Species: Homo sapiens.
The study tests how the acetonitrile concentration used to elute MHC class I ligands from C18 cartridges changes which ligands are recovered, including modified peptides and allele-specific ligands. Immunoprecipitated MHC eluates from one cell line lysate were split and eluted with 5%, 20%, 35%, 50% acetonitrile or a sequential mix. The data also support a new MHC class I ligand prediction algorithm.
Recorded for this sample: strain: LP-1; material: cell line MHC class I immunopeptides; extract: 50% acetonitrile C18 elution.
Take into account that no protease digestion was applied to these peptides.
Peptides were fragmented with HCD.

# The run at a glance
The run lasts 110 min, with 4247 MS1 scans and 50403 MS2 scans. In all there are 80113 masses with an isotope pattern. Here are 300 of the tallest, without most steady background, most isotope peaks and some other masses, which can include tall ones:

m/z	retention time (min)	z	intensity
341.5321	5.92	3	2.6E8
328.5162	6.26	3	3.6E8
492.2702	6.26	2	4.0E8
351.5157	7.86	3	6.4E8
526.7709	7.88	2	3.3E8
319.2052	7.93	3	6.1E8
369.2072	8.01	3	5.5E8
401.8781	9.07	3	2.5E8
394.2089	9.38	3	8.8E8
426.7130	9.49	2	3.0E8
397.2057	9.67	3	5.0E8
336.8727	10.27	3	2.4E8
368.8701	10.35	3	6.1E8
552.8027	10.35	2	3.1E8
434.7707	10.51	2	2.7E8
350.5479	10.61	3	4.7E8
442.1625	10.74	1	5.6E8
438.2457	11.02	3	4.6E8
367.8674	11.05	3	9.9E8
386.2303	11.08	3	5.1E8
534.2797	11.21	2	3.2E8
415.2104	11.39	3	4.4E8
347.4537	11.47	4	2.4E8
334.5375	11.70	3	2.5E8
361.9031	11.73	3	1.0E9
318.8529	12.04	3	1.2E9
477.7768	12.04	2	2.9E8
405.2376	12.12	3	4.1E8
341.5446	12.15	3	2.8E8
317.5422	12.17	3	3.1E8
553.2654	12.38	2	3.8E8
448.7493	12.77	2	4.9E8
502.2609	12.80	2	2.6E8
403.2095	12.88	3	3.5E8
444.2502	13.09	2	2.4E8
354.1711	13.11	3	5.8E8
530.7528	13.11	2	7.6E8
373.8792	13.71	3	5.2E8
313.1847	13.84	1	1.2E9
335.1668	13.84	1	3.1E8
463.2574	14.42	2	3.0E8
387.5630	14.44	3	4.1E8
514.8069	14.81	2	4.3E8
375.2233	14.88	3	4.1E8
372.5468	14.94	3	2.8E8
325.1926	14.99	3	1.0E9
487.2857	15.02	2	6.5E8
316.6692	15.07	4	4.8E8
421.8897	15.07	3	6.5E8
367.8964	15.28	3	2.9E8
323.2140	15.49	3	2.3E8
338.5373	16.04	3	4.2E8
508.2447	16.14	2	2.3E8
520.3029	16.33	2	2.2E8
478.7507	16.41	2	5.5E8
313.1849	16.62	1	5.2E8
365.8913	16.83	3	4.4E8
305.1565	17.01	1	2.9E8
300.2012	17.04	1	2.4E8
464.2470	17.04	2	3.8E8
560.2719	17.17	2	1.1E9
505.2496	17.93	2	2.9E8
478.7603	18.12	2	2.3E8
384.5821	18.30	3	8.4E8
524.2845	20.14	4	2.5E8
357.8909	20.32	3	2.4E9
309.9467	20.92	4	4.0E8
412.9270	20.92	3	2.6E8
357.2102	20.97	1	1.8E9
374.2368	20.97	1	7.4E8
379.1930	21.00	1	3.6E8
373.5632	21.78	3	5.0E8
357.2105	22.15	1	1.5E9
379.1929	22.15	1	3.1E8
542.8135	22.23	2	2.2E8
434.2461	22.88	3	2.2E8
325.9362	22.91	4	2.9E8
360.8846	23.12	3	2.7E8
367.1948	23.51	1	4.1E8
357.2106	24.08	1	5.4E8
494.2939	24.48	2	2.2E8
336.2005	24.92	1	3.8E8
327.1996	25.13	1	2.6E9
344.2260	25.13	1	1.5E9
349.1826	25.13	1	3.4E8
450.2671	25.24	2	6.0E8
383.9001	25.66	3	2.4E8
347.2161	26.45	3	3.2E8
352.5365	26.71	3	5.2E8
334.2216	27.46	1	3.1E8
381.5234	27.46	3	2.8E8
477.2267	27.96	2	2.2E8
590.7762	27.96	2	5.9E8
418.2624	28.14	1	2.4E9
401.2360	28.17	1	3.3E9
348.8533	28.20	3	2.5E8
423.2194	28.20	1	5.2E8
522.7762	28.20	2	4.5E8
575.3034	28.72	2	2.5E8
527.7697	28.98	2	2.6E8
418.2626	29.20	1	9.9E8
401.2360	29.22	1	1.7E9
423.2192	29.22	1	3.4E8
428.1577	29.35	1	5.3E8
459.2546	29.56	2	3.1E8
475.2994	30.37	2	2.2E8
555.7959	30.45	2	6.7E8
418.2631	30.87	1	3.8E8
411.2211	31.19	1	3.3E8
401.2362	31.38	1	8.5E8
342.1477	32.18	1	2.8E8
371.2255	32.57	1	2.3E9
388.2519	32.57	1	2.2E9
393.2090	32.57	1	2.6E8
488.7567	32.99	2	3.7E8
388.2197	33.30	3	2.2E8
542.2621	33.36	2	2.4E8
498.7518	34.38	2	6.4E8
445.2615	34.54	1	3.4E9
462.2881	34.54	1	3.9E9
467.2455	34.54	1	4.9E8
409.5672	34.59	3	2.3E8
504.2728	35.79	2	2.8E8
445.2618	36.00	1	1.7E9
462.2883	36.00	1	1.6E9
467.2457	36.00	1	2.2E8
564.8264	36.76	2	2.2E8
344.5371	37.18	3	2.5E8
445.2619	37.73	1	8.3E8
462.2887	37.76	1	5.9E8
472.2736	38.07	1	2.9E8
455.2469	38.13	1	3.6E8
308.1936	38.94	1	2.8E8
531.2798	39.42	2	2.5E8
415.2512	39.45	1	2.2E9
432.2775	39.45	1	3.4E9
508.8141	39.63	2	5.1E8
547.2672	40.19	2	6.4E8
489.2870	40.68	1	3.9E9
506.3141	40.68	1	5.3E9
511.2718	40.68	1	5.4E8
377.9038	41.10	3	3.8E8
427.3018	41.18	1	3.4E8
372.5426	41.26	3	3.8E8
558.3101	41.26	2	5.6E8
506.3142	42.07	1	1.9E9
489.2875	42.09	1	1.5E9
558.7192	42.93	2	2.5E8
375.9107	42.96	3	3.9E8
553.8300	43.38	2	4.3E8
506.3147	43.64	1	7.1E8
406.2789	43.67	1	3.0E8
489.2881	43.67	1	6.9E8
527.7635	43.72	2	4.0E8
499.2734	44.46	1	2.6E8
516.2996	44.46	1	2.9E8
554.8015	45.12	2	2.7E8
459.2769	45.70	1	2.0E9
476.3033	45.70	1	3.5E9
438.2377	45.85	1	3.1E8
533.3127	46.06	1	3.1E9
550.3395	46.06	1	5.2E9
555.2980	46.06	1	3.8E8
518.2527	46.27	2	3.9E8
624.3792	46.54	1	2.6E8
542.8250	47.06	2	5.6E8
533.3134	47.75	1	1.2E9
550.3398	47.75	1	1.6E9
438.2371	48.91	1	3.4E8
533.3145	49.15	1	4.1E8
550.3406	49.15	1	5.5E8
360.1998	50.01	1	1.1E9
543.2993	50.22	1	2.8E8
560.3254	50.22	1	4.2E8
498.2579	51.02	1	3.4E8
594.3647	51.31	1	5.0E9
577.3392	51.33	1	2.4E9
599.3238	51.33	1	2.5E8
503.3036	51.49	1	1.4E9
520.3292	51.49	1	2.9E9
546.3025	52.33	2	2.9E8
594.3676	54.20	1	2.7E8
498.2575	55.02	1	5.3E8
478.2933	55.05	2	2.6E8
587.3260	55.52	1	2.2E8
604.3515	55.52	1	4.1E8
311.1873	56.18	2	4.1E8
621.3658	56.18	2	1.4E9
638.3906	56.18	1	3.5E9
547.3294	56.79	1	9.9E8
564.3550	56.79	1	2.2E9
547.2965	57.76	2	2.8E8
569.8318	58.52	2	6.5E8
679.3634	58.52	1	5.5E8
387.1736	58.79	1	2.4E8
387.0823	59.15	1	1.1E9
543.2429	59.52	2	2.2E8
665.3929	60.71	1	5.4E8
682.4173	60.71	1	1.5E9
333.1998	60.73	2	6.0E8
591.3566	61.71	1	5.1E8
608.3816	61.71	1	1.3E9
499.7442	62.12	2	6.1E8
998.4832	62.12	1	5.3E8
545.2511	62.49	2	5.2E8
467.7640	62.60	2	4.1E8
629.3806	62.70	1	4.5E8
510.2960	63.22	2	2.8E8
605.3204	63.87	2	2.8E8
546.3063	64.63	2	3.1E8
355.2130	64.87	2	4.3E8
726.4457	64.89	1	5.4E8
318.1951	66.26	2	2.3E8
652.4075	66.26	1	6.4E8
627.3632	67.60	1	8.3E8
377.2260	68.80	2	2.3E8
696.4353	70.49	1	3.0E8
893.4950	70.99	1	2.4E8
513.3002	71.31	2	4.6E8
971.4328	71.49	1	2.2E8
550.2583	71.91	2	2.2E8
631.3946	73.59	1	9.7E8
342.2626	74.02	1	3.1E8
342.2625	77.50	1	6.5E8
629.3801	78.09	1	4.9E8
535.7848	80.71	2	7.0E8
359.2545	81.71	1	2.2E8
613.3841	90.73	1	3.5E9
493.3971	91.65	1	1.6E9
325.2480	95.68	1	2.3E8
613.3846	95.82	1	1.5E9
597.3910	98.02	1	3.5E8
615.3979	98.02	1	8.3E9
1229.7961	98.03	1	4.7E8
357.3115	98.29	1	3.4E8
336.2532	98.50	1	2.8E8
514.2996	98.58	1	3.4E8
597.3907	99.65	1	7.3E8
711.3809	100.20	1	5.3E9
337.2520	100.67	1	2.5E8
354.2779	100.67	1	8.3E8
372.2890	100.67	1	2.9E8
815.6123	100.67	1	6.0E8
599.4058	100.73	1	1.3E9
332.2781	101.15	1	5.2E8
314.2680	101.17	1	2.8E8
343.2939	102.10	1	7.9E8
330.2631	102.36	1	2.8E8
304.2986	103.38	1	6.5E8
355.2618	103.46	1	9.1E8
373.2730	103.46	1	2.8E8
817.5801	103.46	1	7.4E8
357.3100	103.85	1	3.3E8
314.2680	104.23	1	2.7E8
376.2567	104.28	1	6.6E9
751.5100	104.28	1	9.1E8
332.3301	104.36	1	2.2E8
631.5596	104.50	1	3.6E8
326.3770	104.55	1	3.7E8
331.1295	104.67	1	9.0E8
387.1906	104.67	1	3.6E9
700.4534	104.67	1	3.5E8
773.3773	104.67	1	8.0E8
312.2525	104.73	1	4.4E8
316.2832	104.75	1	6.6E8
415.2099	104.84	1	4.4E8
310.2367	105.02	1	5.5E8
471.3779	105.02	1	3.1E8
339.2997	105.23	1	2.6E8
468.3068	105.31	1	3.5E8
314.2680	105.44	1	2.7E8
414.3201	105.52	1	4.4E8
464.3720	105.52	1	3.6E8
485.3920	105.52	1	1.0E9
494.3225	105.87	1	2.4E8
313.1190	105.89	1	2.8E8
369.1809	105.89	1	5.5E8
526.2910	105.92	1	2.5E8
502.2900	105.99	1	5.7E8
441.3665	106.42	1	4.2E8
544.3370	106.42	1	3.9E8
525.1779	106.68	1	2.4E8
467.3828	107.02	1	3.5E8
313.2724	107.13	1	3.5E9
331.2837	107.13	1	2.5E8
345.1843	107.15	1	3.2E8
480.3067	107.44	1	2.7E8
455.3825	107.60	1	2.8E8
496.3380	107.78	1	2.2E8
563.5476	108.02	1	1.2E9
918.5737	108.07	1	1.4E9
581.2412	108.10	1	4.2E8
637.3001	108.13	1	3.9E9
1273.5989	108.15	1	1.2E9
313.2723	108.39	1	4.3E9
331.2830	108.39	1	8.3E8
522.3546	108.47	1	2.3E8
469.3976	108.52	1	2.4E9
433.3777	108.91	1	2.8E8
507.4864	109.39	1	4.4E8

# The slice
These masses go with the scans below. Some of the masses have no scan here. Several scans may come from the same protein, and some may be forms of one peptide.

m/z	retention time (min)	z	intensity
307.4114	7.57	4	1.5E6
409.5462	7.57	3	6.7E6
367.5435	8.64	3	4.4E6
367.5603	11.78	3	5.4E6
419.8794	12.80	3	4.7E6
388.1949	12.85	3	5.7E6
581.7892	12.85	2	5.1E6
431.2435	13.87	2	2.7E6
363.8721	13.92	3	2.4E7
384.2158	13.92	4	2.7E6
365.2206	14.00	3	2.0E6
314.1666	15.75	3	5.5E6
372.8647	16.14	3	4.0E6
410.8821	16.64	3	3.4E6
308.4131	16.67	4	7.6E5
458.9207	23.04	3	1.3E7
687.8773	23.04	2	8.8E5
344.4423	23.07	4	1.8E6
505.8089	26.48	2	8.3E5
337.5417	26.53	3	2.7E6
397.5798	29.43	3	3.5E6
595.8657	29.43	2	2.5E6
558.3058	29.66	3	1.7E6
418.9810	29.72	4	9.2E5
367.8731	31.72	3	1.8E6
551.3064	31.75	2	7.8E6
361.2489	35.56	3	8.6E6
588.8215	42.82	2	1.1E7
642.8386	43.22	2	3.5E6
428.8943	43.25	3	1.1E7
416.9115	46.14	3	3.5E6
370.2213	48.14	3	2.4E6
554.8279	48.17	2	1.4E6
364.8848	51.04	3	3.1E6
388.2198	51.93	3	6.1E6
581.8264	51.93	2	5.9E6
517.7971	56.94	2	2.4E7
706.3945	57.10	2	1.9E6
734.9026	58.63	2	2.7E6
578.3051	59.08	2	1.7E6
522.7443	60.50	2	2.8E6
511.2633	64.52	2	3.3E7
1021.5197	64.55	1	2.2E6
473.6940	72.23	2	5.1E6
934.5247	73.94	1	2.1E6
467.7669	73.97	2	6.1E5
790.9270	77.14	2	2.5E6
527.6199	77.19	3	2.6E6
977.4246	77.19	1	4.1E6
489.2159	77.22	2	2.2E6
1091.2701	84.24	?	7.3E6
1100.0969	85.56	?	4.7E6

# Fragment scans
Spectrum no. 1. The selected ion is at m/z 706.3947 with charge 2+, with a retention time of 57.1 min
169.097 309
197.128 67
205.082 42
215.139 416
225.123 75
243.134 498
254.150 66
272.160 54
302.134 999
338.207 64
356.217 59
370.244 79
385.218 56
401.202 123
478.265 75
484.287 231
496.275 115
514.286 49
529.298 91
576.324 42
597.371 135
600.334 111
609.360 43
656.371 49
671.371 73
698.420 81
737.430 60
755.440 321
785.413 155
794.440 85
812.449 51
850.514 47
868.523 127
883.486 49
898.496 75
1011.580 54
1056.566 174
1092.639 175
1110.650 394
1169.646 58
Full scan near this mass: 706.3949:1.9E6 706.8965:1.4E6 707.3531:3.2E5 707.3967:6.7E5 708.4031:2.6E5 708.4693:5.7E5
Assignments:
169.097: internal PA
197.128: internal VP
205.082: y(2)
215.139: a(2)
225.123: b(2)-H2O
243.134: b(2)
254.150: internal IGT-H2O
272.160: internal IGT
302.134: y(3)
338.207: b(3)-H2O
356.217: b(3)
370.244: internal AAKV
385.218: internal NAAK
401.202: y(4)
496.275: b(5)-H2O
514.286: b(5)
529.298: y(5)
576.324: y(12)-H2O++
600.334: y(6)
609.360: b(6)-H2O
671.371: y(7)
785.413: y(8)
794.440: b(8)-H2O
812.449: b(8)
883.486: b(9)
898.496: y(9)
1011.580: b(10)
1056.566: y(11)
1092.639: b(11)-H2O
1110.650: b(11)
1169.646: y(12)
Candidates, best first:
1) ELIGTLNAAKVPAD (prob. 0.99)
Protein: Triosephosphate isomerase (TPI1, P60174)

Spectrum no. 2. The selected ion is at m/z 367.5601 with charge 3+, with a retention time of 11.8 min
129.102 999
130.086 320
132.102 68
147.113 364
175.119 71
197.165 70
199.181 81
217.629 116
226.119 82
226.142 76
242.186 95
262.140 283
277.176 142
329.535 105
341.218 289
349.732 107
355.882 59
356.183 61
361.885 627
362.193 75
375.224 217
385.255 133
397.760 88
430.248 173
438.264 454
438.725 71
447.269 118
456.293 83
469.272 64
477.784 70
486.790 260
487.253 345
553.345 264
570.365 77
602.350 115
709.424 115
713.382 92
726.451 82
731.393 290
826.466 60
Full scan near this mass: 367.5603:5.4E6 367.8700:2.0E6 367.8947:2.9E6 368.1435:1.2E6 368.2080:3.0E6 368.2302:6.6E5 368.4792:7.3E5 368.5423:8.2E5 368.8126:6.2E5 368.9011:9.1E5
Assignments:
129.102: y(1)-H2O
130.086: y(1)-NH3
147.113: y(1)
242.186: b(2)
262.140: y(2)
341.218: internal GGLI
361.885: parent-NH3+++
375.224: y(3)
430.248: y(8)++
469.272: b(9)-NH3++
477.784: b(9)++
486.790: y(9)++
602.350: y(6)
709.424: b(7)-NH3
713.382: y(7)-H2O
726.451: b(7)
731.393: y(7)
Candidates, best first:
1) KLKEGGLIDK (prob. 0.99)
Protein: Histone acetyltransferase KAT2A (KAT2A, Q92830)

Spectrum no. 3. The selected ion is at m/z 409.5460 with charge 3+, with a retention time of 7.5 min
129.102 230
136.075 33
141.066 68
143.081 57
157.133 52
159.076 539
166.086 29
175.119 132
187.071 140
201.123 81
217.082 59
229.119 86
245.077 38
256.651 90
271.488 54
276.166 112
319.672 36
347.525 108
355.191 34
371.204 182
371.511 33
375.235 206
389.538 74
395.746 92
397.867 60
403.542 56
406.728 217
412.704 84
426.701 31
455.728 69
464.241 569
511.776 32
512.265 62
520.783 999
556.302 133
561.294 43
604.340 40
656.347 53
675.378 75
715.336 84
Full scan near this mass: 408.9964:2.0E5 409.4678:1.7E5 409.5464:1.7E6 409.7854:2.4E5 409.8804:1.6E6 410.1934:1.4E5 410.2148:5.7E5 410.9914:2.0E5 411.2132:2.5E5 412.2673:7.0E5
Assignments:
159.076: a(2)
175.119: y(1)
187.071: b(2)
201.123: internal VT
229.119: internal ID
256.651: y(4)++
276.166: y(2)
319.672: y(6)-H2O++
347.525: y(9)+++
371.204: y(10)+++
375.235: y(3)
403.542: parent-H2O+++
406.728: y(7)++
426.701: b(8)++
455.728: y(8)-NH3++
464.241: y(8)++
511.776: y(9)-H2O++
512.265: y(9)-NH3++
520.783: y(9)++
556.302: y(10)++
656.347: y(6)
715.336: b(7)
Candidates, best first:
1) DAIDRSGHVTR (prob. 0.99)
Protein: Probable ATP-dependent RNA helicase DHX40 (DHX40, Q8IX18)

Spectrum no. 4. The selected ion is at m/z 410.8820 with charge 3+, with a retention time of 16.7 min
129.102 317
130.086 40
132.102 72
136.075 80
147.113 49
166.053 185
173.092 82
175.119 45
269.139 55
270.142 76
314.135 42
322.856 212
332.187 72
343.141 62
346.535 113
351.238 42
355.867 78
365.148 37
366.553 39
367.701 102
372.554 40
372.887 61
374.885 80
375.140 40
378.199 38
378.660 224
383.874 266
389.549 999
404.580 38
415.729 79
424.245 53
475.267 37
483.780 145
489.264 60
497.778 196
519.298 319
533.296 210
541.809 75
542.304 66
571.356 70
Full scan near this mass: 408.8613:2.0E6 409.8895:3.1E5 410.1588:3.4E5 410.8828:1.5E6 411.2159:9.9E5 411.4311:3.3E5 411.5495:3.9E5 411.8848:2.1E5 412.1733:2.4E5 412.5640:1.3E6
Assignments:
166.053: y(1)
173.092: y(2)-CH4SO
367.701: b(5)++
389.549: parent-CH4SO+++
415.729: b(6)-NH3++
424.245: b(6)++
489.264: b(7)-NH3++
497.778: b(7)++
533.296: b(8)++
Candidates, best first:
1) HRFHRIFAM[Oxidation] (prob. 0.98)
Protein: Ubiquitin carboxyl-terminal hydrolase 15 (USP15, Q9Y4E8)

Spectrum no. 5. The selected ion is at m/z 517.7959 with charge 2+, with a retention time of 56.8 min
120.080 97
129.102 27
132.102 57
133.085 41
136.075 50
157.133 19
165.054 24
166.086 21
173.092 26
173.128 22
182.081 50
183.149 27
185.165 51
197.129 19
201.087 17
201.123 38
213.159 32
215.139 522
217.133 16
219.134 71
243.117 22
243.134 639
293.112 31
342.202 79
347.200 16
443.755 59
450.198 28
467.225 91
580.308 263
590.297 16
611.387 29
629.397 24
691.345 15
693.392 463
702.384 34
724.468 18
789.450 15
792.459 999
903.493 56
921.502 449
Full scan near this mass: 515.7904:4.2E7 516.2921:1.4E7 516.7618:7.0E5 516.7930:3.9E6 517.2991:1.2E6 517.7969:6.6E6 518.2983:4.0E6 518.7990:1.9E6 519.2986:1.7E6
Assignments:
136.075: Imm-Y
182.081: y(1)
185.165: internal VL-CO
213.159: internal VL
215.139: a(2)
243.134: b(2)
293.112: y(2)-H2O
342.202: b(3)
347.200: y(5)++
450.198: y(3)-NH3
467.225: y(3)
580.308: y(4)
693.392: y(5)
724.468: b(6)
792.459: y(6)
903.493: y(7)-H2O
921.502: y(7)
Candidates, best first:
1) IEVLIREY (prob. 0.99)
Protein: RNA-binding protein 25 (RBM25, P49756)

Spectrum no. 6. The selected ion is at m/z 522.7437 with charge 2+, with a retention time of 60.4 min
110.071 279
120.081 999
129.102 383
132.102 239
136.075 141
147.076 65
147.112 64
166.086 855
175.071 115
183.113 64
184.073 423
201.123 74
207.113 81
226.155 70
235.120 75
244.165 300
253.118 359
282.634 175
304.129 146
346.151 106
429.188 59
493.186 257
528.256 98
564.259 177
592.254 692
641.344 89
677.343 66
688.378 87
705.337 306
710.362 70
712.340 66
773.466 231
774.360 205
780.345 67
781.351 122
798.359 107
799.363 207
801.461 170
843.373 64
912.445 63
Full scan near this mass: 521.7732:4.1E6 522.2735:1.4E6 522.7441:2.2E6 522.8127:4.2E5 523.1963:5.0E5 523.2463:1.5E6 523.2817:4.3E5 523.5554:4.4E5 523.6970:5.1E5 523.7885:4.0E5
Assignments:
110.071: Imm-H
120.081: Imm-F
147.076: internal SS-CO
166.086: y(1)
175.071: internal SS
183.113: internal LS-H2O
201.123: internal LS
235.120: internal PH
253.118: y(2)
346.151: b(3)
429.188: b(4)-CH4SO
493.186: b(4)
528.256: b(5)-CH4SO
564.259: a(5)
592.254: b(5)
641.344: b(6)-CH4SO
677.343: a(6)
705.337: b(6)
774.360: b(7)-H2O
Candidates, best first:
1) [Gln->pyro-Glu]-QPHM[Oxidation]VLSSF (prob. 0.99)
Protein: Fatty acid synthase (FASN, P49327)

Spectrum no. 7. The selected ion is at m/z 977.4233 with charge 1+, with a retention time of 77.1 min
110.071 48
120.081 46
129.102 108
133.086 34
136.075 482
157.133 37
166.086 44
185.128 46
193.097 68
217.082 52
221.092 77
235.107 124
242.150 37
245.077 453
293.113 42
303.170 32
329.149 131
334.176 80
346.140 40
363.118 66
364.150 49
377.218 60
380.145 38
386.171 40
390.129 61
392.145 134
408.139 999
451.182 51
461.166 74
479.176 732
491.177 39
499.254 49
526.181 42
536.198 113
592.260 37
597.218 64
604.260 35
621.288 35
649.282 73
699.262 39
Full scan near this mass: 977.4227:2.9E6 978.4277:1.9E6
Assignments:
120.081: Imm-F
136.075: Imm-Y
157.133: internal AI-CO
166.086: y(1)
185.128: internal AI
193.097: internal GY-CO
217.082: a(2)
221.092: internal GY
235.107: internal YA
242.150: internal AIG
245.077: b(2)
293.113: internal EY
329.149: y(2)
334.176: internal IGY
346.140: internal EYA-H2O
364.150: internal EYA
380.145: a(3)
386.171: y(3)
408.139: b(3)
451.182: a(4)
461.166: b(4)-H2O
479.176: b(4)
499.254: y(4)
592.260: b(5)
621.288: a(6)
649.282: b(6)
Candidates, best first:
1) DEYAIGYF (prob. 0.99)
Protein: Histone acetyltransferase KAT2A (KAT2A, Q92830) (or a close relative)

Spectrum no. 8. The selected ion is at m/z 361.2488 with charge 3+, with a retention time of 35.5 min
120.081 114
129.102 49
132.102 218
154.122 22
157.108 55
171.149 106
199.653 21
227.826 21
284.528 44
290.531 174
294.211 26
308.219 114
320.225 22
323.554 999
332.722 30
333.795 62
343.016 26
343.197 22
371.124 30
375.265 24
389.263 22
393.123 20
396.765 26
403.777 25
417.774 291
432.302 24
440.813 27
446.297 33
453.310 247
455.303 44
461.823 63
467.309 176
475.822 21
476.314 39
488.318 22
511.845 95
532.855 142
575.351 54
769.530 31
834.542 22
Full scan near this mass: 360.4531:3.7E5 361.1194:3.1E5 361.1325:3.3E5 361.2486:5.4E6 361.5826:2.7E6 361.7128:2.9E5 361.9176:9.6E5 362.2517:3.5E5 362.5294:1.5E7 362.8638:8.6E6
Assignments:
132.102: y(1)
157.108: b(2)++
332.722: b(5)-NH3++
389.263: b(6)-NH3++
417.774: b(7)-NH3++
467.309: b(8)-NH3++
475.822: b(8)++
769.530: y(7)
834.542: b(7)-NH3
Candidates, best first:
1) RRLVRIGVL (prob. 0.40)
Protein: Small ribosomal subunit protein uS4 (RPS9, P46781), if the peptide is right

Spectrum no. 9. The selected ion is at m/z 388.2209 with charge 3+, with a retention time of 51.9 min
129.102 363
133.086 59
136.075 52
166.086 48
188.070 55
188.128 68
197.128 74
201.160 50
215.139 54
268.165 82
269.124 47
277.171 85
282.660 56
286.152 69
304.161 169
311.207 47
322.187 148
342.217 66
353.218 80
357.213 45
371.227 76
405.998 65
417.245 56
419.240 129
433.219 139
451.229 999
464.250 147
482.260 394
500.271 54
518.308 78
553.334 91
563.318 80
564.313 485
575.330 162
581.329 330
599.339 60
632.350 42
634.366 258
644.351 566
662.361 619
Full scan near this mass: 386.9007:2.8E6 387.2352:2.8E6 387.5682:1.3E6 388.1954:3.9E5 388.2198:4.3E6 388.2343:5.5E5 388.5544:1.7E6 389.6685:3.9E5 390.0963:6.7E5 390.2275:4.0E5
Assignments:
166.086: y(1)
215.139: a(2)
282.660: y(4)++
286.152: internal ER
322.187: y(2)
353.218: b(3)-H2O
357.213: internal KEV
371.227: b(3)
433.219: y(3)-H2O
451.229: y(3)
482.260: b(4)-H2O
500.271: b(4)
564.313: y(4)
581.329: b(5)-H2O
599.339: b(5)
Candidates, best first:
1) ELKEVIERF (prob. 0.99)
Protein: Histone-lysine N-methyltransferase KMT5B (KMT5B, Q4FZB7)

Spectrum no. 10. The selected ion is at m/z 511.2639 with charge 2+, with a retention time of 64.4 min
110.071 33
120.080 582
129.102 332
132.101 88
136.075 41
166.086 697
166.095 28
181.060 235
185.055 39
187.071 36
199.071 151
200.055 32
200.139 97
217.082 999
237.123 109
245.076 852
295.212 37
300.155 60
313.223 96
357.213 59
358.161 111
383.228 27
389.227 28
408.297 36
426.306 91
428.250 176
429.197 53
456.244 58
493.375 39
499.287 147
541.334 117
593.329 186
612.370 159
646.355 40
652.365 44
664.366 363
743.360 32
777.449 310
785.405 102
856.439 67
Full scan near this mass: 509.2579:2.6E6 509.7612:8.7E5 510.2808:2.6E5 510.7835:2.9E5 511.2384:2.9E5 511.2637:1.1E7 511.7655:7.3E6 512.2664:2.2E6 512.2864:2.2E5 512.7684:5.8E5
Assignments:
120.080: Imm-F
166.086: y(1)
187.071: internal DA
200.139: internal AK
217.082: a(2)
237.123: y(2)
245.076: b(2)
300.155: internal LDA
313.223: internal LAK
357.213: internal KLD
358.161: b(3)
389.227: y(7)++
426.306: internal LAKL
428.250: internal AKLD
429.197: b(4)
593.329: y(5)
646.355: y(6)-H2O
652.365: b(6)-H2O
664.366: y(6)
777.449: y(7)
785.405: b(7)
856.439: b(8)
Candidates, best first:
1) DELAKLDAF (prob. 0.99)
Protein: V-type proton ATPase subunit C 1 (ATP6V1C1, P21283)

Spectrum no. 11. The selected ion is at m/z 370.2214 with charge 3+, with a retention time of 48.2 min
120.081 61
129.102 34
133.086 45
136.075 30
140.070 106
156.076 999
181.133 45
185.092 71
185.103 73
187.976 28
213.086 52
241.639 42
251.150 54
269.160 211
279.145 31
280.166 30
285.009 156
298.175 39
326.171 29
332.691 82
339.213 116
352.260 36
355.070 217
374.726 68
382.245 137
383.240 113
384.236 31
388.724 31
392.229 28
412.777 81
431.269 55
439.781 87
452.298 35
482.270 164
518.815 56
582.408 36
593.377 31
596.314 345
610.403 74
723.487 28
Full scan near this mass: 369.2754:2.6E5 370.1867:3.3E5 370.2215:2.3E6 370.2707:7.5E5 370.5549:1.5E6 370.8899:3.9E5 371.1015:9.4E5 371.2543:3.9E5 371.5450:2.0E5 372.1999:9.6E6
Assignments:
156.076: y(1)
213.086: b(2)-H2O
241.639: b(4)-H2O++
251.150: y(2)-H2O
269.160: y(2)
326.171: b(3)-H2O
374.726: y(6)-NH3++
382.245: y(3)
383.240: y(6)++
384.236: internal IRN
431.269: y(7)-NH3++
439.781: y(7)++
482.270: b(4)-H2O
596.314: b(5)-H2O
Candidates, best first:
1) ETIRNILLH (prob. 0.95)
Protein: 2'-5'-oligoadenylate synthase 2 (OAS2, P29728)

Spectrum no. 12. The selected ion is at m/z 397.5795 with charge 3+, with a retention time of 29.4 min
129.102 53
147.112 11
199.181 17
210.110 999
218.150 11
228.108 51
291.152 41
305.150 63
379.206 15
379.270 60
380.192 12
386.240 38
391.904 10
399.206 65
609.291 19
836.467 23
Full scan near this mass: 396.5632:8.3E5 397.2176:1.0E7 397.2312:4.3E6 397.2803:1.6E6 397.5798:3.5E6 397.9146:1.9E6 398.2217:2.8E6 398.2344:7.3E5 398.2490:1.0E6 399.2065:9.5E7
Assignments:
129.102: y(1)-H2O
147.112: y(1)
218.150: y(2)
386.240: y(4)
391.904: parent-NH3+++
836.467: y(8)
Candidates, best first:
1) KLLDVVHPAAK (prob. 0.90)
Protein: T-complex protein 1 subunit eta (CCT7, Q99832)

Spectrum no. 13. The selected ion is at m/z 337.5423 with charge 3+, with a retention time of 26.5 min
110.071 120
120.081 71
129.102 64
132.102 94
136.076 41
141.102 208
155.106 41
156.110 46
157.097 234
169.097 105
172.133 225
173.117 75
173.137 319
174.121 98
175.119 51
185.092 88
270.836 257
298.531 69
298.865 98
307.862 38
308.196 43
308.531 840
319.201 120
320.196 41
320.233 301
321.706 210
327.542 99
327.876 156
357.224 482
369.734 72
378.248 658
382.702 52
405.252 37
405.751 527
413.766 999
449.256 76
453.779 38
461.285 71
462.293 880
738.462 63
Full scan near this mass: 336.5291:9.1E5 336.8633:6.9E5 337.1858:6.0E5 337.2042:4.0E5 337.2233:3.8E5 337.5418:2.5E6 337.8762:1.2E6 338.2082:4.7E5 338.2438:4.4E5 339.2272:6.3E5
Assignments:
132.102: y(1)
157.097: a(2)
185.092: b(2)
308.531: y(8)+++
369.734: y(6)-NH3++
378.248: y(6)++
405.252: y(7)-NH3++
413.766: y(7)++
453.779: y(8)-NH3++
462.293: y(8)++
738.462: y(6)-NH3
Candidates, best first:
1) SPAPRTIRI (prob. 0.95)
Protein: Cadherin-related family member 1 (CDHR1, Q96JP9)

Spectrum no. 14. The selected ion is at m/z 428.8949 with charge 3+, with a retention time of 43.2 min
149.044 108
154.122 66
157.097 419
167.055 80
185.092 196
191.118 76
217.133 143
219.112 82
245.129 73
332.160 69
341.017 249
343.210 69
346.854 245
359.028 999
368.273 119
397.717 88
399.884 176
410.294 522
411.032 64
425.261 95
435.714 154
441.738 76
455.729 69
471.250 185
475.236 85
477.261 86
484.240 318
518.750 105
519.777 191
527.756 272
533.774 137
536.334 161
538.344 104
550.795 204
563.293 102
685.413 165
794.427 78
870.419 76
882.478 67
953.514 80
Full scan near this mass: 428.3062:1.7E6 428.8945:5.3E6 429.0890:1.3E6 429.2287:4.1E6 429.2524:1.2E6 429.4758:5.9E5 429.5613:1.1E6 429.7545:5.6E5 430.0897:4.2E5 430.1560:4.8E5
Assignments:
157.097: a(2)
185.092: b(2)
332.160: b(3)
399.884: y(11)+++
441.738: y(8)++
455.729: b(8)++
477.261: y(9)++
518.750: b(10)-H2O++
527.756: b(10)++
550.795: y(10)++
882.478: y(8)
953.514: y(9)
Candidates, best first:
1) SPFAVDRHSGVL (prob. 0.90)
Protein: Cadherin-related family member 1 (CDHR1, Q96JP9)

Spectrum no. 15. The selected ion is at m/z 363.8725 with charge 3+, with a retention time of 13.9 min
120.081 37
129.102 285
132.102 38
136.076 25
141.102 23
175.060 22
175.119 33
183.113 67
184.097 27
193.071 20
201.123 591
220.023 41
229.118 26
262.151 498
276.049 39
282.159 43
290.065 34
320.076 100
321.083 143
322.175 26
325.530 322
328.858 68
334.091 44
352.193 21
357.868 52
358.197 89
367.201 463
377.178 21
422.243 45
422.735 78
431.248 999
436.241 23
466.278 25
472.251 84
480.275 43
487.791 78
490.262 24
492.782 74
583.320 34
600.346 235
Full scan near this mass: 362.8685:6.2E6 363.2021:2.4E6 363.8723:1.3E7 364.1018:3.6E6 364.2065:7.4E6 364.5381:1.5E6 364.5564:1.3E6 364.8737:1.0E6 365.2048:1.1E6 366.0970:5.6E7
Assignments:
175.119: y(1)
201.123: a(2)
229.118: b(2)
262.151: y(2)
325.530: y(8)+++
357.868: parent-H2O+++
358.197: parent-NH3+++
367.201: y(6)++
377.178: y(3)
422.243: y(7)-H2O++
422.735: y(7)-NH3++
431.248: y(7)++
472.251: y(4)-H2O
487.791: y(8)++
490.262: y(4)
583.320: b(5)-NH3
600.346: b(5)
Candidates, best first:
1) DLKSRLDSR (prob. 0.99)
Protein: Hydroxymethylglutaryl-CoA synthase, cytoplasmic (HMGCS1, Q01581)

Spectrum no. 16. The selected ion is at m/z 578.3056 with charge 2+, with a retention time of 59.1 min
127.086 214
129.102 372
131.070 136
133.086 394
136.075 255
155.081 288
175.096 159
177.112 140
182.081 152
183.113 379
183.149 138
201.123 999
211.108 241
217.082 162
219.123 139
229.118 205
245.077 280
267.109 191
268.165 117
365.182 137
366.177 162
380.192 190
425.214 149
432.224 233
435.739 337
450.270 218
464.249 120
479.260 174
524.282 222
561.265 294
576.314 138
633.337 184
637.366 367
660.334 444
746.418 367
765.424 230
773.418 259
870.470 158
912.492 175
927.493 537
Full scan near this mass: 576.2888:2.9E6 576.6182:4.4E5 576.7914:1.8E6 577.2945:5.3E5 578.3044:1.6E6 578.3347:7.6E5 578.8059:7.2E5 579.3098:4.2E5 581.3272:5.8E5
Assignments:
127.086: internal GP-CO
136.075: Imm-Y
155.081: internal GP
182.081: y(1)
201.123: a(2)
211.108: b(2)-H2O
229.118: b(2)
267.109: internal EH
268.165: internal GPL
365.182: b(4)-H2O
366.177: internal VEH
380.192: internal EHI
432.224: y(3)
435.739: y(7)++
464.249: y(8)++
479.260: internal LVEH
561.265: y(4)
576.314: internal PLVEH
660.334: y(5)
773.418: y(6)
870.470: y(7)
927.493: y(8)
Candidates, best first:
1) EVGPLVEHIY (prob. 0.99)
Protein: Integrin alpha-8 (ITGA8, P53708)

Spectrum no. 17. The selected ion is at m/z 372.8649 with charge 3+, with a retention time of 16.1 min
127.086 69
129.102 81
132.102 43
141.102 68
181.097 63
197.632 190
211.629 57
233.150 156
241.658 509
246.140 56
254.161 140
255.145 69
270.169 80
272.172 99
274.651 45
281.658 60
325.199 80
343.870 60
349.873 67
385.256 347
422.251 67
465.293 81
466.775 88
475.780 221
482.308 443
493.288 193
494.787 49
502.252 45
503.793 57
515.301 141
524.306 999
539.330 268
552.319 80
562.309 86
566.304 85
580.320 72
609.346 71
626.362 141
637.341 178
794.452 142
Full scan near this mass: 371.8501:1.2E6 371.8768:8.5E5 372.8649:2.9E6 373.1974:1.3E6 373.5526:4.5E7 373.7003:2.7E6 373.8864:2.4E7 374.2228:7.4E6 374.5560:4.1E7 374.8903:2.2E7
Assignments:
132.102: y(1)
181.097: a(2)
Candidates, best first:
1) [Gln->pyro-Glu]-QPEEHRPKI (prob. 0.40)
Protein: RNA-binding protein 25 (RBM25, P49756), if the peptide is right
Probably mixed in: APRPASGPIRP (3+), giving y(2) 272.172, b(3) 325.199, y(3) 385.256, b(4) 422.251, y(4) 482.308, b(5) 493.288, y(5) 539.330, b(6) 580.320, y(6) 626.362, b(7) 637.341, y(8) 794.452

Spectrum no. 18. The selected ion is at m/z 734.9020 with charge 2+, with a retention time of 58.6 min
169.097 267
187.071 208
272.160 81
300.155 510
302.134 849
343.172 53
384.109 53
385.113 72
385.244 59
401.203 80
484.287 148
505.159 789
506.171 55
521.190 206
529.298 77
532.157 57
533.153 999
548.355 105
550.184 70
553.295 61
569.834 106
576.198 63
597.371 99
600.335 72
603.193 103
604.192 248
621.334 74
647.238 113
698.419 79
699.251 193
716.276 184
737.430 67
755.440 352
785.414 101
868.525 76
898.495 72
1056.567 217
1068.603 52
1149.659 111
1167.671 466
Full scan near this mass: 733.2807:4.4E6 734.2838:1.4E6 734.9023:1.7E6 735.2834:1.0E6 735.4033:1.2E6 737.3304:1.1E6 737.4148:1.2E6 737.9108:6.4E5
Compared with scan 1, this peptide measures about 57.01 Da heavier. The peaks in common include that scan's y(3), y(4), y(5), y(6), y(8), y(9) and y(11). Shifted by that mass: scan 1's b(2) to 300.155 (b(3) here), b(10) to 1068.603 (b(11) here), b(11) to 1167.671 (b(12) here).
Assignments:
187.071: b(2)
272.160: a(3)
300.155: b(3)
302.134: y(3)
385.244: internal LIGT
401.203: y(4)
529.298: y(5)
553.295: b(6)-H2O
600.335: y(6)
785.414: y(8)
898.495: y(9)
1056.567: y(11)
1068.603: b(11)
1149.659: b(12)-H2O
1167.671: b(12)
Candidates, best first:
1) GELIGTLNAAKVPAD (prob. 0.99)
Protein: Triosephosphate isomerase (TPI1, P60174)

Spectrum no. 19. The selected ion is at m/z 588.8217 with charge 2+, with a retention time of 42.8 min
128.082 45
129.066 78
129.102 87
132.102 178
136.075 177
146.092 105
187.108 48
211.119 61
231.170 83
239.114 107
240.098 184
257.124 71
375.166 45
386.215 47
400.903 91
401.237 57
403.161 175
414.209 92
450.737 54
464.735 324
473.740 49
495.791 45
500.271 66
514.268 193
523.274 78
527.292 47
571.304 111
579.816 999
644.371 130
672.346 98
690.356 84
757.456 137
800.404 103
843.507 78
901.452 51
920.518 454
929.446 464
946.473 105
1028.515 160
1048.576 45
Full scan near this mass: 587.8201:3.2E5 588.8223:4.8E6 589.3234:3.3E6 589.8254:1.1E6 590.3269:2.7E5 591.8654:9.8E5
Assignments:
132.102: y(1)
136.075: Imm-Y
231.170: y(2)
239.114: b(2)-H2O
240.098: b(2)-NH3
257.124: b(2)
403.161: b(3)-NH3
414.209: internal RQE
464.735: b(7)-H2O++
473.740: b(7)++
514.268: b(8)-H2O++
523.274: b(8)++
527.292: internal LRQE
579.816: parent-H2O++
644.371: y(5)
672.346: b(5)-NH3
757.456: y(6)
800.404: b(6)-NH3
920.518: y(7)
929.446: b(7)-NH3
946.473: b(7)
1028.515: b(8)-NH3
1048.576: y(8)
Candidates, best first:
1) QQYLRQEVL (prob. 0.99)
Protein: Synaptosomal-associated protein 29 (SNAP29, O95721)

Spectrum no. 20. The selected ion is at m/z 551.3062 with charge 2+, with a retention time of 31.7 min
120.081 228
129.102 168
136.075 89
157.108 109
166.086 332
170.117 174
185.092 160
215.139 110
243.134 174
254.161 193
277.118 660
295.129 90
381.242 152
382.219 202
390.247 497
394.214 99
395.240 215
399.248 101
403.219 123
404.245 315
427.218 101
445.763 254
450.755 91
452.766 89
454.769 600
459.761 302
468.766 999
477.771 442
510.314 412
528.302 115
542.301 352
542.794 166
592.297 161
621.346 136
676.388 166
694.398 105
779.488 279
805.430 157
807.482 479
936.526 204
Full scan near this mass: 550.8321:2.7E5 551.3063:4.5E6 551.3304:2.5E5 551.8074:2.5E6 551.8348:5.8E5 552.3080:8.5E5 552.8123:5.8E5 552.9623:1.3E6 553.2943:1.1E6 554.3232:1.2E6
Assignments:
120.081: Imm-F
166.086: y(1)
185.092: internal PS
215.139: internal LE-CO
243.134: internal LE
254.161: b(2)
277.118: y(2)-H2O
295.129: y(2)
382.219: b(3)
395.240: b(7)-H2O++
404.245: b(7)++
427.218: internal PSLE
459.761: b(8)-H2O++
468.766: b(8)++
510.314: b(4)
542.301: parent-H2O++
542.794: parent-NH3++
592.297: y(5)
676.388: b(6)-H2O
694.398: b(6)
779.488: a(7)
807.482: b(7)
936.526: b(8)
Candidates, best first:
1) RPQKPSLEF (prob. 0.99)
Protein: Adrenocortical dysplasia protein homolog (ACD, Q96AP0)

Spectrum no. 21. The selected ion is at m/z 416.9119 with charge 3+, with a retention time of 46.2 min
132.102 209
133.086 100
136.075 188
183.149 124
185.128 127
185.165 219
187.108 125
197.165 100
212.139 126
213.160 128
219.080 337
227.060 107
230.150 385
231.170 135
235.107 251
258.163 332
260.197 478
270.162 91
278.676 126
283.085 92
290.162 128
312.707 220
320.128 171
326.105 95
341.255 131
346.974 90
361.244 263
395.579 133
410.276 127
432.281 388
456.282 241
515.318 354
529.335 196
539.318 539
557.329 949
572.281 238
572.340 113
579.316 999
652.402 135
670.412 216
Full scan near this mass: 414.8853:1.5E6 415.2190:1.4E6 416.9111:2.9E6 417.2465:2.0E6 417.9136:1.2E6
Assignments:
132.102: y(1)
185.165: internal VL-CO
212.139: internal TK-H2O
213.160: internal VL
219.080: internal M[Oxidation]A
230.150: internal TK
258.163: y(5)-CH4SO++
260.197: y(2)
270.162: b(5)-H2O++
290.162: y(5)++
320.128: internal M[Oxidation]AT
341.255: b(3)
361.244: y(3)
395.579: parent-CH4SO+++
432.281: y(4)
456.282: b(4)
515.318: y(5)-CH4SO
529.335: a(5)
539.318: b(5)-H2O
557.329: b(5)
579.316: y(5)
652.402: b(6)-H2O
670.412: b(6)
Candidates, best first:
1) KVLDTIM[Oxidation]ATKL (prob. 0.99)
Protein: Protein mono-ADP-ribosyltransferase PARP14 (PARP14, Q460N5)

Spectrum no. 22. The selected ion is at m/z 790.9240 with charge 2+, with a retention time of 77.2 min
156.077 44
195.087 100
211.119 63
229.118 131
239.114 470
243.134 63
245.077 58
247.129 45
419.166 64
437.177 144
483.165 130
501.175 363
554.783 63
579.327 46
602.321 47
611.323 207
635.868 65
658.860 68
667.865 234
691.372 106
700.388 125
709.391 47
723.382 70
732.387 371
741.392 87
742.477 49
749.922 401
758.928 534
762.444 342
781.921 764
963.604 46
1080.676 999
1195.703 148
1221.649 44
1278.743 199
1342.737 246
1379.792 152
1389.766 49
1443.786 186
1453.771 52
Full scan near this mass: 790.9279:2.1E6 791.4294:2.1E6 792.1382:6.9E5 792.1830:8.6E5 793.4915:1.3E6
Assignments:
211.119: a(2)
229.118: y(2)-H2O
239.114: b(2)
243.134: internal LE
247.129: y(2)
437.177: b(4)-CH4SO
483.165: b(4)-H2O
501.175: b(4)
554.783: b(9)++
602.321: b(10)-H2O++
611.323: b(10)++
658.860: b(11)-H2O++
667.865: b(11)++
723.382: b(12)-H2O++
732.387: b(12)++
742.477: y(6)
758.928: parent-CH4SO++
781.921: parent-H2O++
1080.676: y(9)
1195.703: y(10)
1221.649: b(10)
1278.743: y(11)-CH4SO
1342.737: y(11)
1379.792: y(12)-CH4SO
1443.786: y(12)
Candidates, best first:
1) HTM[Oxidation]DPQLRLLLEV (prob. 0.99)
Protein: Fatty acid synthase (FASN, P49327)

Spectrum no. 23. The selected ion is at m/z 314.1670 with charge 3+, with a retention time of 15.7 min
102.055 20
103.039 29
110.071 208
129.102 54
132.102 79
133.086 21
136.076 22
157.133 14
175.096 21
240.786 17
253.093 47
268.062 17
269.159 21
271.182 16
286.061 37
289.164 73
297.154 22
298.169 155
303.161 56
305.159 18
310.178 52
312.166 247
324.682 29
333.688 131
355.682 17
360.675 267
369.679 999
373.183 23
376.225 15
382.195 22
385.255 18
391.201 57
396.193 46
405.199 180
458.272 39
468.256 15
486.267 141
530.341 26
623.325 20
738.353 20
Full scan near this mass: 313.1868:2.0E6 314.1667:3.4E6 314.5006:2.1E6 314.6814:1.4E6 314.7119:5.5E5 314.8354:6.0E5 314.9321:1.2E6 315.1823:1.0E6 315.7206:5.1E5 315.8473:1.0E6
Assignments:
102.055: a(1)
110.071: Imm-H
132.102: y(1)
253.093: internal HD
303.161: b(5)-H2O++
312.166: b(5)++
360.675: b(6)-H2O++
369.679: b(6)++
373.183: b(3)
396.193: b(7)-H2O++
405.199: b(7)++
458.272: a(4)
468.256: b(4)-H2O
486.267: b(4)
623.325: b(5)
738.353: b(6)
Candidates, best first:
1) ERSLHDAL (prob. 0.50)
2) ERSLHDAI (prob. 0.30)
3) ERSIHDAL (prob. 0.15)
The I/L forms fit the peaks equally well.
Protein: T-complex protein 1 subunit eta (CCT7, Q99832) (or a close relative)

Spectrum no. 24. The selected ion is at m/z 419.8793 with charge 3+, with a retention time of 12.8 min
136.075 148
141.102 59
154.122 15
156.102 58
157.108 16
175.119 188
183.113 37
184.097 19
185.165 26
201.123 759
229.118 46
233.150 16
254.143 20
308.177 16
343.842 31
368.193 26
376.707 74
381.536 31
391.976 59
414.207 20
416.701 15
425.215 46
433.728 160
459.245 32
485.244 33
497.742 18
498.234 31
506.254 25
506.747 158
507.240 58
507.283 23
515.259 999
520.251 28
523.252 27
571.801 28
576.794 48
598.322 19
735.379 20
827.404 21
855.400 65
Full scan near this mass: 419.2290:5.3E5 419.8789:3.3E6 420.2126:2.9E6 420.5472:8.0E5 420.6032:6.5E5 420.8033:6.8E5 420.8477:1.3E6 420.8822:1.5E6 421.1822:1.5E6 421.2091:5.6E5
Assignments:
136.075: Imm-Y
157.108: y(1)-H2O
175.119: y(1)
201.123: a(2)
229.118: b(2)
308.177: y(4)++
343.842: y(7)+++
368.193: y(5)-NH3++
376.707: y(5)++
381.536: y(8)+++
414.207: parent-NH3+++
425.215: y(6)-NH3++
433.728: y(6)++
459.245: y(3)
506.747: y(7)-NH3++
515.259: y(7)++
571.801: y(8)++
598.322: y(4)-NH3
735.379: y(5)-NH3
Candidates, best first:
1) DIYNHRFHR (prob. 0.99)
Protein: Ubiquitin carboxyl-terminal hydrolase 15 (USP15, Q9Y4E8)

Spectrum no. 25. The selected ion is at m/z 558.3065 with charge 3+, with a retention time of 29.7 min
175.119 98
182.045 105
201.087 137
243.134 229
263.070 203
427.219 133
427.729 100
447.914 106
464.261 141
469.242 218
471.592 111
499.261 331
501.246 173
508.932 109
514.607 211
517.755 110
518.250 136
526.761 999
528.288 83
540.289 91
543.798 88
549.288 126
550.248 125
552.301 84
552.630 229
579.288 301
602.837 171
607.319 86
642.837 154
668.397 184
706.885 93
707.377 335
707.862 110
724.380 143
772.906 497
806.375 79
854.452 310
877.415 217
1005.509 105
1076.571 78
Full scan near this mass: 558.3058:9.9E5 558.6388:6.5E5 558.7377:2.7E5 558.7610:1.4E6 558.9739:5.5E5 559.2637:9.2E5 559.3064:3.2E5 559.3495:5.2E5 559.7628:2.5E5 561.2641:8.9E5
Assignments:
243.134: y(2)-H2O
427.219: internal PSEL
469.242: y(4)
552.301: parent-H2O+++
552.630: parent-NH3+++
602.837: b(11)++
668.397: b(6)
706.885: b(13)++
724.380: y(13)++
772.906: y(14)++
806.375: y(7)
877.415: y(8)
1005.509: y(9)
Candidates, best first:
1) KPSELLKAEAHHAEL (prob. 0.99)
Protein: Stromal cell-derived factor 2 (SDF2, Q99470)

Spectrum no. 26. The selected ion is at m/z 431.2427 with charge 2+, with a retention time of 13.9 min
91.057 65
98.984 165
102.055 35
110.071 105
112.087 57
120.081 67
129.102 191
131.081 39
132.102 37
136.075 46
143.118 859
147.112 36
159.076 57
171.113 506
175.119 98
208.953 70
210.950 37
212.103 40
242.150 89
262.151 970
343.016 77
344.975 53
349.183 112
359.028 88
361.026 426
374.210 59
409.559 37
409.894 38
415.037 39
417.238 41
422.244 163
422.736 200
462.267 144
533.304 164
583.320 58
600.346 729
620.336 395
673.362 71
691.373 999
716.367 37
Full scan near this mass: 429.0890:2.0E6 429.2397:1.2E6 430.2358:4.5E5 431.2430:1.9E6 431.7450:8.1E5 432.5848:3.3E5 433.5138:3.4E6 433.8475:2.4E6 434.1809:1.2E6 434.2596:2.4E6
Assignments:
112.087: Imm-R-NH3
131.081: internal AS-CO
143.118: a(2)
159.076: internal AS
171.113: b(2)
175.119: y(1)
242.150: b(3)
262.151: y(2)
349.183: y(3)
462.267: y(4)
533.304: y(5)
620.336: y(6)
673.362: y(7)-H2O
691.373: y(7)
Candidates, best first:
1) AVASALSSR (prob. 0.99)
Protein: Hemoglobin subunit gamma-1 (HBG1, P69891) (or a close relative)

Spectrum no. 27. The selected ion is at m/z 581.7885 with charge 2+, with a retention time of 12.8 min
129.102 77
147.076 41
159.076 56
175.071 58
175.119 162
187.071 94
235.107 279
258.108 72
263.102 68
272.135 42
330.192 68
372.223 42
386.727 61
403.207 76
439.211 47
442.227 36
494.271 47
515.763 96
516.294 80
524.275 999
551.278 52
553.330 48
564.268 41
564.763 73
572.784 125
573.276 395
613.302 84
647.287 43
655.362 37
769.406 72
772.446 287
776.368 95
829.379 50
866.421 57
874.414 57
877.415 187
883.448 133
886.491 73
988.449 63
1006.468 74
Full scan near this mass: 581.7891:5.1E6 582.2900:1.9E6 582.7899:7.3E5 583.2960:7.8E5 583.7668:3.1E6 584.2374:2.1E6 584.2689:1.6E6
Assignments:
175.119: y(1)
235.107: a(2)
263.102: b(2)
272.135: y(2)-NH3
403.207: y(3)
442.227: y(7)-NH3++
515.763: y(8)-NH3++
516.294: y(4)
524.275: y(8)++
572.784: parent-H2O++
573.276: parent-NH3++
647.287: b(5)
655.362: y(5)-NH3
769.406: y(6)-NH3
874.414: b(7)
883.448: y(7)-NH3
988.449: b(8)
Candidates, best first:
1) DFNNRLNNR (prob. 0.99)
Protein: Mitochondrial disaggregase (CLPB, Q9H078)

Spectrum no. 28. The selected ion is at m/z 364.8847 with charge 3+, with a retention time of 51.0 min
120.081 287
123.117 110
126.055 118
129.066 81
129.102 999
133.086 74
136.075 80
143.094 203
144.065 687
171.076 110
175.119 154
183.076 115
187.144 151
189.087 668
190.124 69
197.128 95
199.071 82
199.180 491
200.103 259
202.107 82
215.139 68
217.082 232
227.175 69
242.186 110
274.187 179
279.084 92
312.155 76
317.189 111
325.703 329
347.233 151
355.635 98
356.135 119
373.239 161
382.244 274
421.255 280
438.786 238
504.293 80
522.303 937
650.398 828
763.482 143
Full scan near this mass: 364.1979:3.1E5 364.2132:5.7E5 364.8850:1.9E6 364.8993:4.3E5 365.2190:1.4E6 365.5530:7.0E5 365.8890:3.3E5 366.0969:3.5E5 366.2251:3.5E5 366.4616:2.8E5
Assignments:
120.081: Imm-F
175.119: y(1)
187.144: internal TL-CO
189.087: a(2)
197.128: internal TL-H2O
199.071: b(2)-H2O
199.180: internal LI-CO
215.139: internal TL
217.082: b(2)
227.175: internal LI
242.186: internal IK
274.187: y(2)
312.155: b(3)-H2O
317.189: y(5)-NH3++
325.703: y(5)++
373.239: y(6)-H2O++
382.244: y(6)++
421.255: y(3)
438.786: y(7)++
504.293: y(4)-H2O
522.303: y(4)
650.398: y(5)
763.482: y(6)
Candidates, best first:
1) DTLIKTFVR (prob. 0.99)
Protein: Protein unc-13 homolog B (UNC13B, O14795)

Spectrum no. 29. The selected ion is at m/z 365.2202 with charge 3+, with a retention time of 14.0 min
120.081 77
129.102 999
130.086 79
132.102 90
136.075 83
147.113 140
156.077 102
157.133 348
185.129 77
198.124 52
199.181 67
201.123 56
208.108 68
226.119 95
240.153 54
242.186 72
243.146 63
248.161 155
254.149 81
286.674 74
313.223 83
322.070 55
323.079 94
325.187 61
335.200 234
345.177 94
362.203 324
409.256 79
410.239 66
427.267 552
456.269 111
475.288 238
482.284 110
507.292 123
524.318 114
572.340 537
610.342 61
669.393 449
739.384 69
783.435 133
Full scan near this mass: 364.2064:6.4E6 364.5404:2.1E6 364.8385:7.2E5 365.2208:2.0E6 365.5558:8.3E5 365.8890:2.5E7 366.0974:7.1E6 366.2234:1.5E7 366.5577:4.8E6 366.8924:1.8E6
Assignments:
156.077: y(1)
242.186: b(2)
335.200: b(6)++
482.284: y(4)
610.342: y(5)
669.393: b(6)
739.384: y(6)
Candidates, best first:
1) KLLEQGLRH (prob. 0.99)
Protein: Fatty acid synthase (FASN, P49327)
Probably mixed in: ALKNPPINTK (3+), giving y(1) 147.113, b(2) 185.129, y(2) 248.161, b(3) 313.223, y(3) 362.203, b(4) 427.267, y(4) 475.288, b(5) 524.318, y(5) 572.340, y(7) 783.435

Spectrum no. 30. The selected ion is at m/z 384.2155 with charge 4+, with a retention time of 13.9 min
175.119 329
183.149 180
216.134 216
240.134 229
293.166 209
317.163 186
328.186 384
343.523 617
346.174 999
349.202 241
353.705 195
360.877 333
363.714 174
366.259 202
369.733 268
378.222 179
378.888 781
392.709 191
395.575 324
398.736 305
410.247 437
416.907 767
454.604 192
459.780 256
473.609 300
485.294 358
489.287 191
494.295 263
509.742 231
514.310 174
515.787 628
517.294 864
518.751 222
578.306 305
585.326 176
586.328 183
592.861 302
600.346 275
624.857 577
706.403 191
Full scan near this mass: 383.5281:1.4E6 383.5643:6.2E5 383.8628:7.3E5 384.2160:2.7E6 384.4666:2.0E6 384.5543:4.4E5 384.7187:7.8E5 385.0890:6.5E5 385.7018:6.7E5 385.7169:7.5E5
Assignments:
175.119: y(1)
328.186: internal DVL
353.705: y(5)++
410.247: y(6)++
416.907: y(10)+++
454.604: y(11)+++
459.780: y(7)++
473.609: y(12)+++
485.294: y(8)-CH4SO++
514.310: y(4)-CH4SO
517.294: y(8)++
578.306: y(4)
592.861: y(10)-CH4SO++
624.857: y(10)++
706.403: y(5)
Candidates, best first:
1) DGISKDVLKKM[Oxidation]QR (prob. 0.99)
Protein: Probable ATP-dependent RNA helicase DHX40 (DHX40, Q8IX18)

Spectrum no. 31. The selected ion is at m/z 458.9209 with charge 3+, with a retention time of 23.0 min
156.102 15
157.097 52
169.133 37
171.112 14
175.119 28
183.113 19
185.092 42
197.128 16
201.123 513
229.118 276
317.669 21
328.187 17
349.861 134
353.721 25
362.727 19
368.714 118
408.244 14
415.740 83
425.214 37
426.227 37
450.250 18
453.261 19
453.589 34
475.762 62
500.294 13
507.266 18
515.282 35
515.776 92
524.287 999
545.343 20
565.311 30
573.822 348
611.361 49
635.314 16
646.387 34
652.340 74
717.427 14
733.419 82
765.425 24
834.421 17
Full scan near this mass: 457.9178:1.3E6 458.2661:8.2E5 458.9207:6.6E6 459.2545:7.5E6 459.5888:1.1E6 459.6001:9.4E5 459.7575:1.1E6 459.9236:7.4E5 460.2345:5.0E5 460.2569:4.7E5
Assignments:
169.133: internal VP-CO
175.119: y(1)
197.128: internal VP
201.123: a(2)
229.118: b(2)
328.187: b(3)
349.861: y(8)+++
368.714: y(5)++
426.227: y(6)++
475.762: y(7)++
515.282: y(8)-H2O++
515.776: y(8)-NH3++
524.287: y(8)++
565.311: y(9)-NH3++
573.822: y(9)++
834.421: y(6)-NH3
Candidates, best first:
1) DIVPVDNKRYR (prob. 0.99)
Protein: T-box transcription factor TBX15 (TBX15, Q96SF7) (or a close relative)

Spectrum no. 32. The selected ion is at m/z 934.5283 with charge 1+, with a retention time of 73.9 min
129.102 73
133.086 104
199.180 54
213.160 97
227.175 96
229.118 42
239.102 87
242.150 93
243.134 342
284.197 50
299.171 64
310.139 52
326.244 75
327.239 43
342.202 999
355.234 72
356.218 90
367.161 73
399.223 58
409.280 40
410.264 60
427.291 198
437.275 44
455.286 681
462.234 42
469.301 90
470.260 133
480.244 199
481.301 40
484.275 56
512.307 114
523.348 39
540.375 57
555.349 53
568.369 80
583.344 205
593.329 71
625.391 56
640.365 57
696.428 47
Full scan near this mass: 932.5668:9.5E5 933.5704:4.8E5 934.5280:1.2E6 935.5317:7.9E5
Assignments:
199.180: internal LI-CO
213.160: internal VL
227.175: internal LI
229.118: internal EV
239.102: y(2)
242.150: internal IGA
243.134: b(2)
284.197: internal LIG
299.171: internal IGAG
310.139: y(3)
326.244: internal VLI
342.202: b(3)
355.234: internal LIGA
367.161: y(4)
427.291: a(4)
437.275: b(4)-H2O
455.286: b(4)
480.244: y(5)
540.375: a(5)
568.369: b(5)
593.329: y(6)
625.391: b(6)
696.428: b(7)
Candidates, best first:
1) IEVLIGAGY (prob. 0.99)
Protein: SRSF protein kinase 2 (SRPK2, P78362)

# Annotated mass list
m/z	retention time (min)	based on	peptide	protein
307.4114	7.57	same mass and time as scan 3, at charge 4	DAIDRSGHVTR	DHX40
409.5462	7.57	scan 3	DAIDRSGHVTR	DHX40
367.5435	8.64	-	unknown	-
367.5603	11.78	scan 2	KLKEGGLIDK	KAT2A
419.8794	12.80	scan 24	DIYNHRFHR	USP15
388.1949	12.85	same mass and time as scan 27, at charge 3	DFNNRLNNR	CLPB
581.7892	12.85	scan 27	DFNNRLNNR	CLPB
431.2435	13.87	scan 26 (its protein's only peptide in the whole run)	AVASALSSR	HBG1 (or a close relative) (rests on one peptide)
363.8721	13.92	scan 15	DLKSRLDSR	HMGCS1
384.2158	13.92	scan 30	DGISKDVLKKM[Oxidation]QR	DHX40
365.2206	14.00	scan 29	KLLEQGLRH	FASN
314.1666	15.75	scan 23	ERSLHDAL (I or L uncertain)	CCT7 (or a close relative)
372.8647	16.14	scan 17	[Gln->pyro-Glu]-QPEEHRPKI (only a guess)	RBM25, if the peptide is right
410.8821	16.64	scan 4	HRFHRIFAM[Oxidation]	USP15
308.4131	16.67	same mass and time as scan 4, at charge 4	HRFHRIFAM[Oxidation]	USP15
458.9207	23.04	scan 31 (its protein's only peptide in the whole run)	DIVPVDNKRYR	TBX15 (or a close relative) (rests on one peptide)
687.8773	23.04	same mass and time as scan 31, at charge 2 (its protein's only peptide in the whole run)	DIVPVDNKRYR	TBX15 (or a close relative) (rests on one peptide)
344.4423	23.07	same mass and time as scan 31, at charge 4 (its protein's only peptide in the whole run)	DIVPVDNKRYR	TBX15 (or a close relative) (rests on one peptide)
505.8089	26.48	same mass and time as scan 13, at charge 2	SPAPRTIRI	CDHR1
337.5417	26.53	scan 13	SPAPRTIRI	CDHR1
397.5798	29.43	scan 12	KLLDVVHPAAK	CCT7
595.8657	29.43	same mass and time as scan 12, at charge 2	KLLDVVHPAAK	CCT7
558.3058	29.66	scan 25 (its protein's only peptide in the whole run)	KPSELLKAEAHHAEL	SDF2 (rests on one peptide)
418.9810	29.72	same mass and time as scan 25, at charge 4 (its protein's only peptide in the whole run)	KPSELLKAEAHHAEL	SDF2 (rests on one peptide)
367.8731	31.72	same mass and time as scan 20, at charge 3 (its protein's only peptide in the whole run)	RPQKPSLEF	ACD (rests on one peptide)
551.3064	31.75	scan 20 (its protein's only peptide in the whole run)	RPQKPSLEF	ACD (rests on one peptide)
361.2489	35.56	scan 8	RRLVRIGVL (only a guess)	RPS9, if the peptide is right
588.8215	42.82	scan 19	QQYLRQEVL	SNAP29
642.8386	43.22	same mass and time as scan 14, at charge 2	SPFAVDRHSGVL	CDHR1
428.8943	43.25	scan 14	SPFAVDRHSGVL	CDHR1
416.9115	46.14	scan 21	KVLDTIM[Oxidation]ATKL	PARP14
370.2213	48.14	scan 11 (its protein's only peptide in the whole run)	ETIRNILLH	OAS2 (rests on one peptide)
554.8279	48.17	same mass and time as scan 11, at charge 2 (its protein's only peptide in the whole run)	ETIRNILLH	OAS2 (rests on one peptide)
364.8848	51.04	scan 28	DTLIKTFVR	UNC13B
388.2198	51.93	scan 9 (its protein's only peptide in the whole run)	ELKEVIERF	KMT5B (rests on one peptide)
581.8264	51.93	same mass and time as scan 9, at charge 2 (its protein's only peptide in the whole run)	ELKEVIERF	KMT5B (rests on one peptide)
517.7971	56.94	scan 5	IEVLIREY	RBM25
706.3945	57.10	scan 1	ELIGTLNAAKVPAD	TPI1
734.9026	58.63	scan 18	GELIGTLNAAKVPAD	TPI1
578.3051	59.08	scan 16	EVGPLVEHIY	ITGA8
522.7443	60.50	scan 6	[Gln->pyro-Glu]-QPHM[Oxidation]VLSSF	FASN
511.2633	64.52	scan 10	DELAKLDAF	ATP6V1C1
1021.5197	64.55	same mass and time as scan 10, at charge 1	DELAKLDAF	ATP6V1C1
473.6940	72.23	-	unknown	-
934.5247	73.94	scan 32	IEVLIGAGY	SRPK2
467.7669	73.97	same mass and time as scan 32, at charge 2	IEVLIGAGY	SRPK2
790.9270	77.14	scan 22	HTM[Oxidation]DPQLRLLLEV	FASN
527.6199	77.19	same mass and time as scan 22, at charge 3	HTM[Oxidation]DPQLRLLLEV	FASN
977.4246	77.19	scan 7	DEYAIGYF	KAT2A (or a close relative)
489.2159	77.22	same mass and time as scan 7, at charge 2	DEYAIGYF	KAT2A (or a close relative)
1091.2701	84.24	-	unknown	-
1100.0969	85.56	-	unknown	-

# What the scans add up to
- Scans 1 and 18: 2 peptides of Triosephosphate isomerase (TPI1, P60174). These scans cover residues 23-37 of its 249 residues.
- Scans 2 and 7: 2 peptides of Histone acetyltransferase KAT2A (KAT2A, Q92830). These scans cover residues 615-622 and 828-837 of its 837 residues. 1 of the peptides could also come from a close relative.
- Scans 3 and 30: 2 peptides of Probable ATP-dependent RNA helicase DHX40 (DHX40, Q8IX18). These scans cover residues 471-481 and 734-746 of its 779 residues.
- Scans 4 and 24: 2 peptides of Ubiquitin carboxyl-terminal hydrolase 15 (USP15, Q9Y4E8). These scans cover residues 524-536 of its 981 residues.
- Scans 6, 22 and 29: 3 peptides of Fatty acid synthase (FASN, P49327). These scans cover residues 73-85, 436-444 and 2101-2109 of its 2511 residues.
- Scans 12 and 23: 2 peptides of T-complex protein 1 subunit eta (CCT7, Q99832). These scans cover residues 67-77 and 386-393 of its 543 residues. 1 of the peptides could also come from a close relative.
- Scans 13 and 14: 2 peptides of Cadherin-related family member 1 (CDHR1, Q96JP9). These scans cover residues 179-190 and 745-753 of its 859 residues.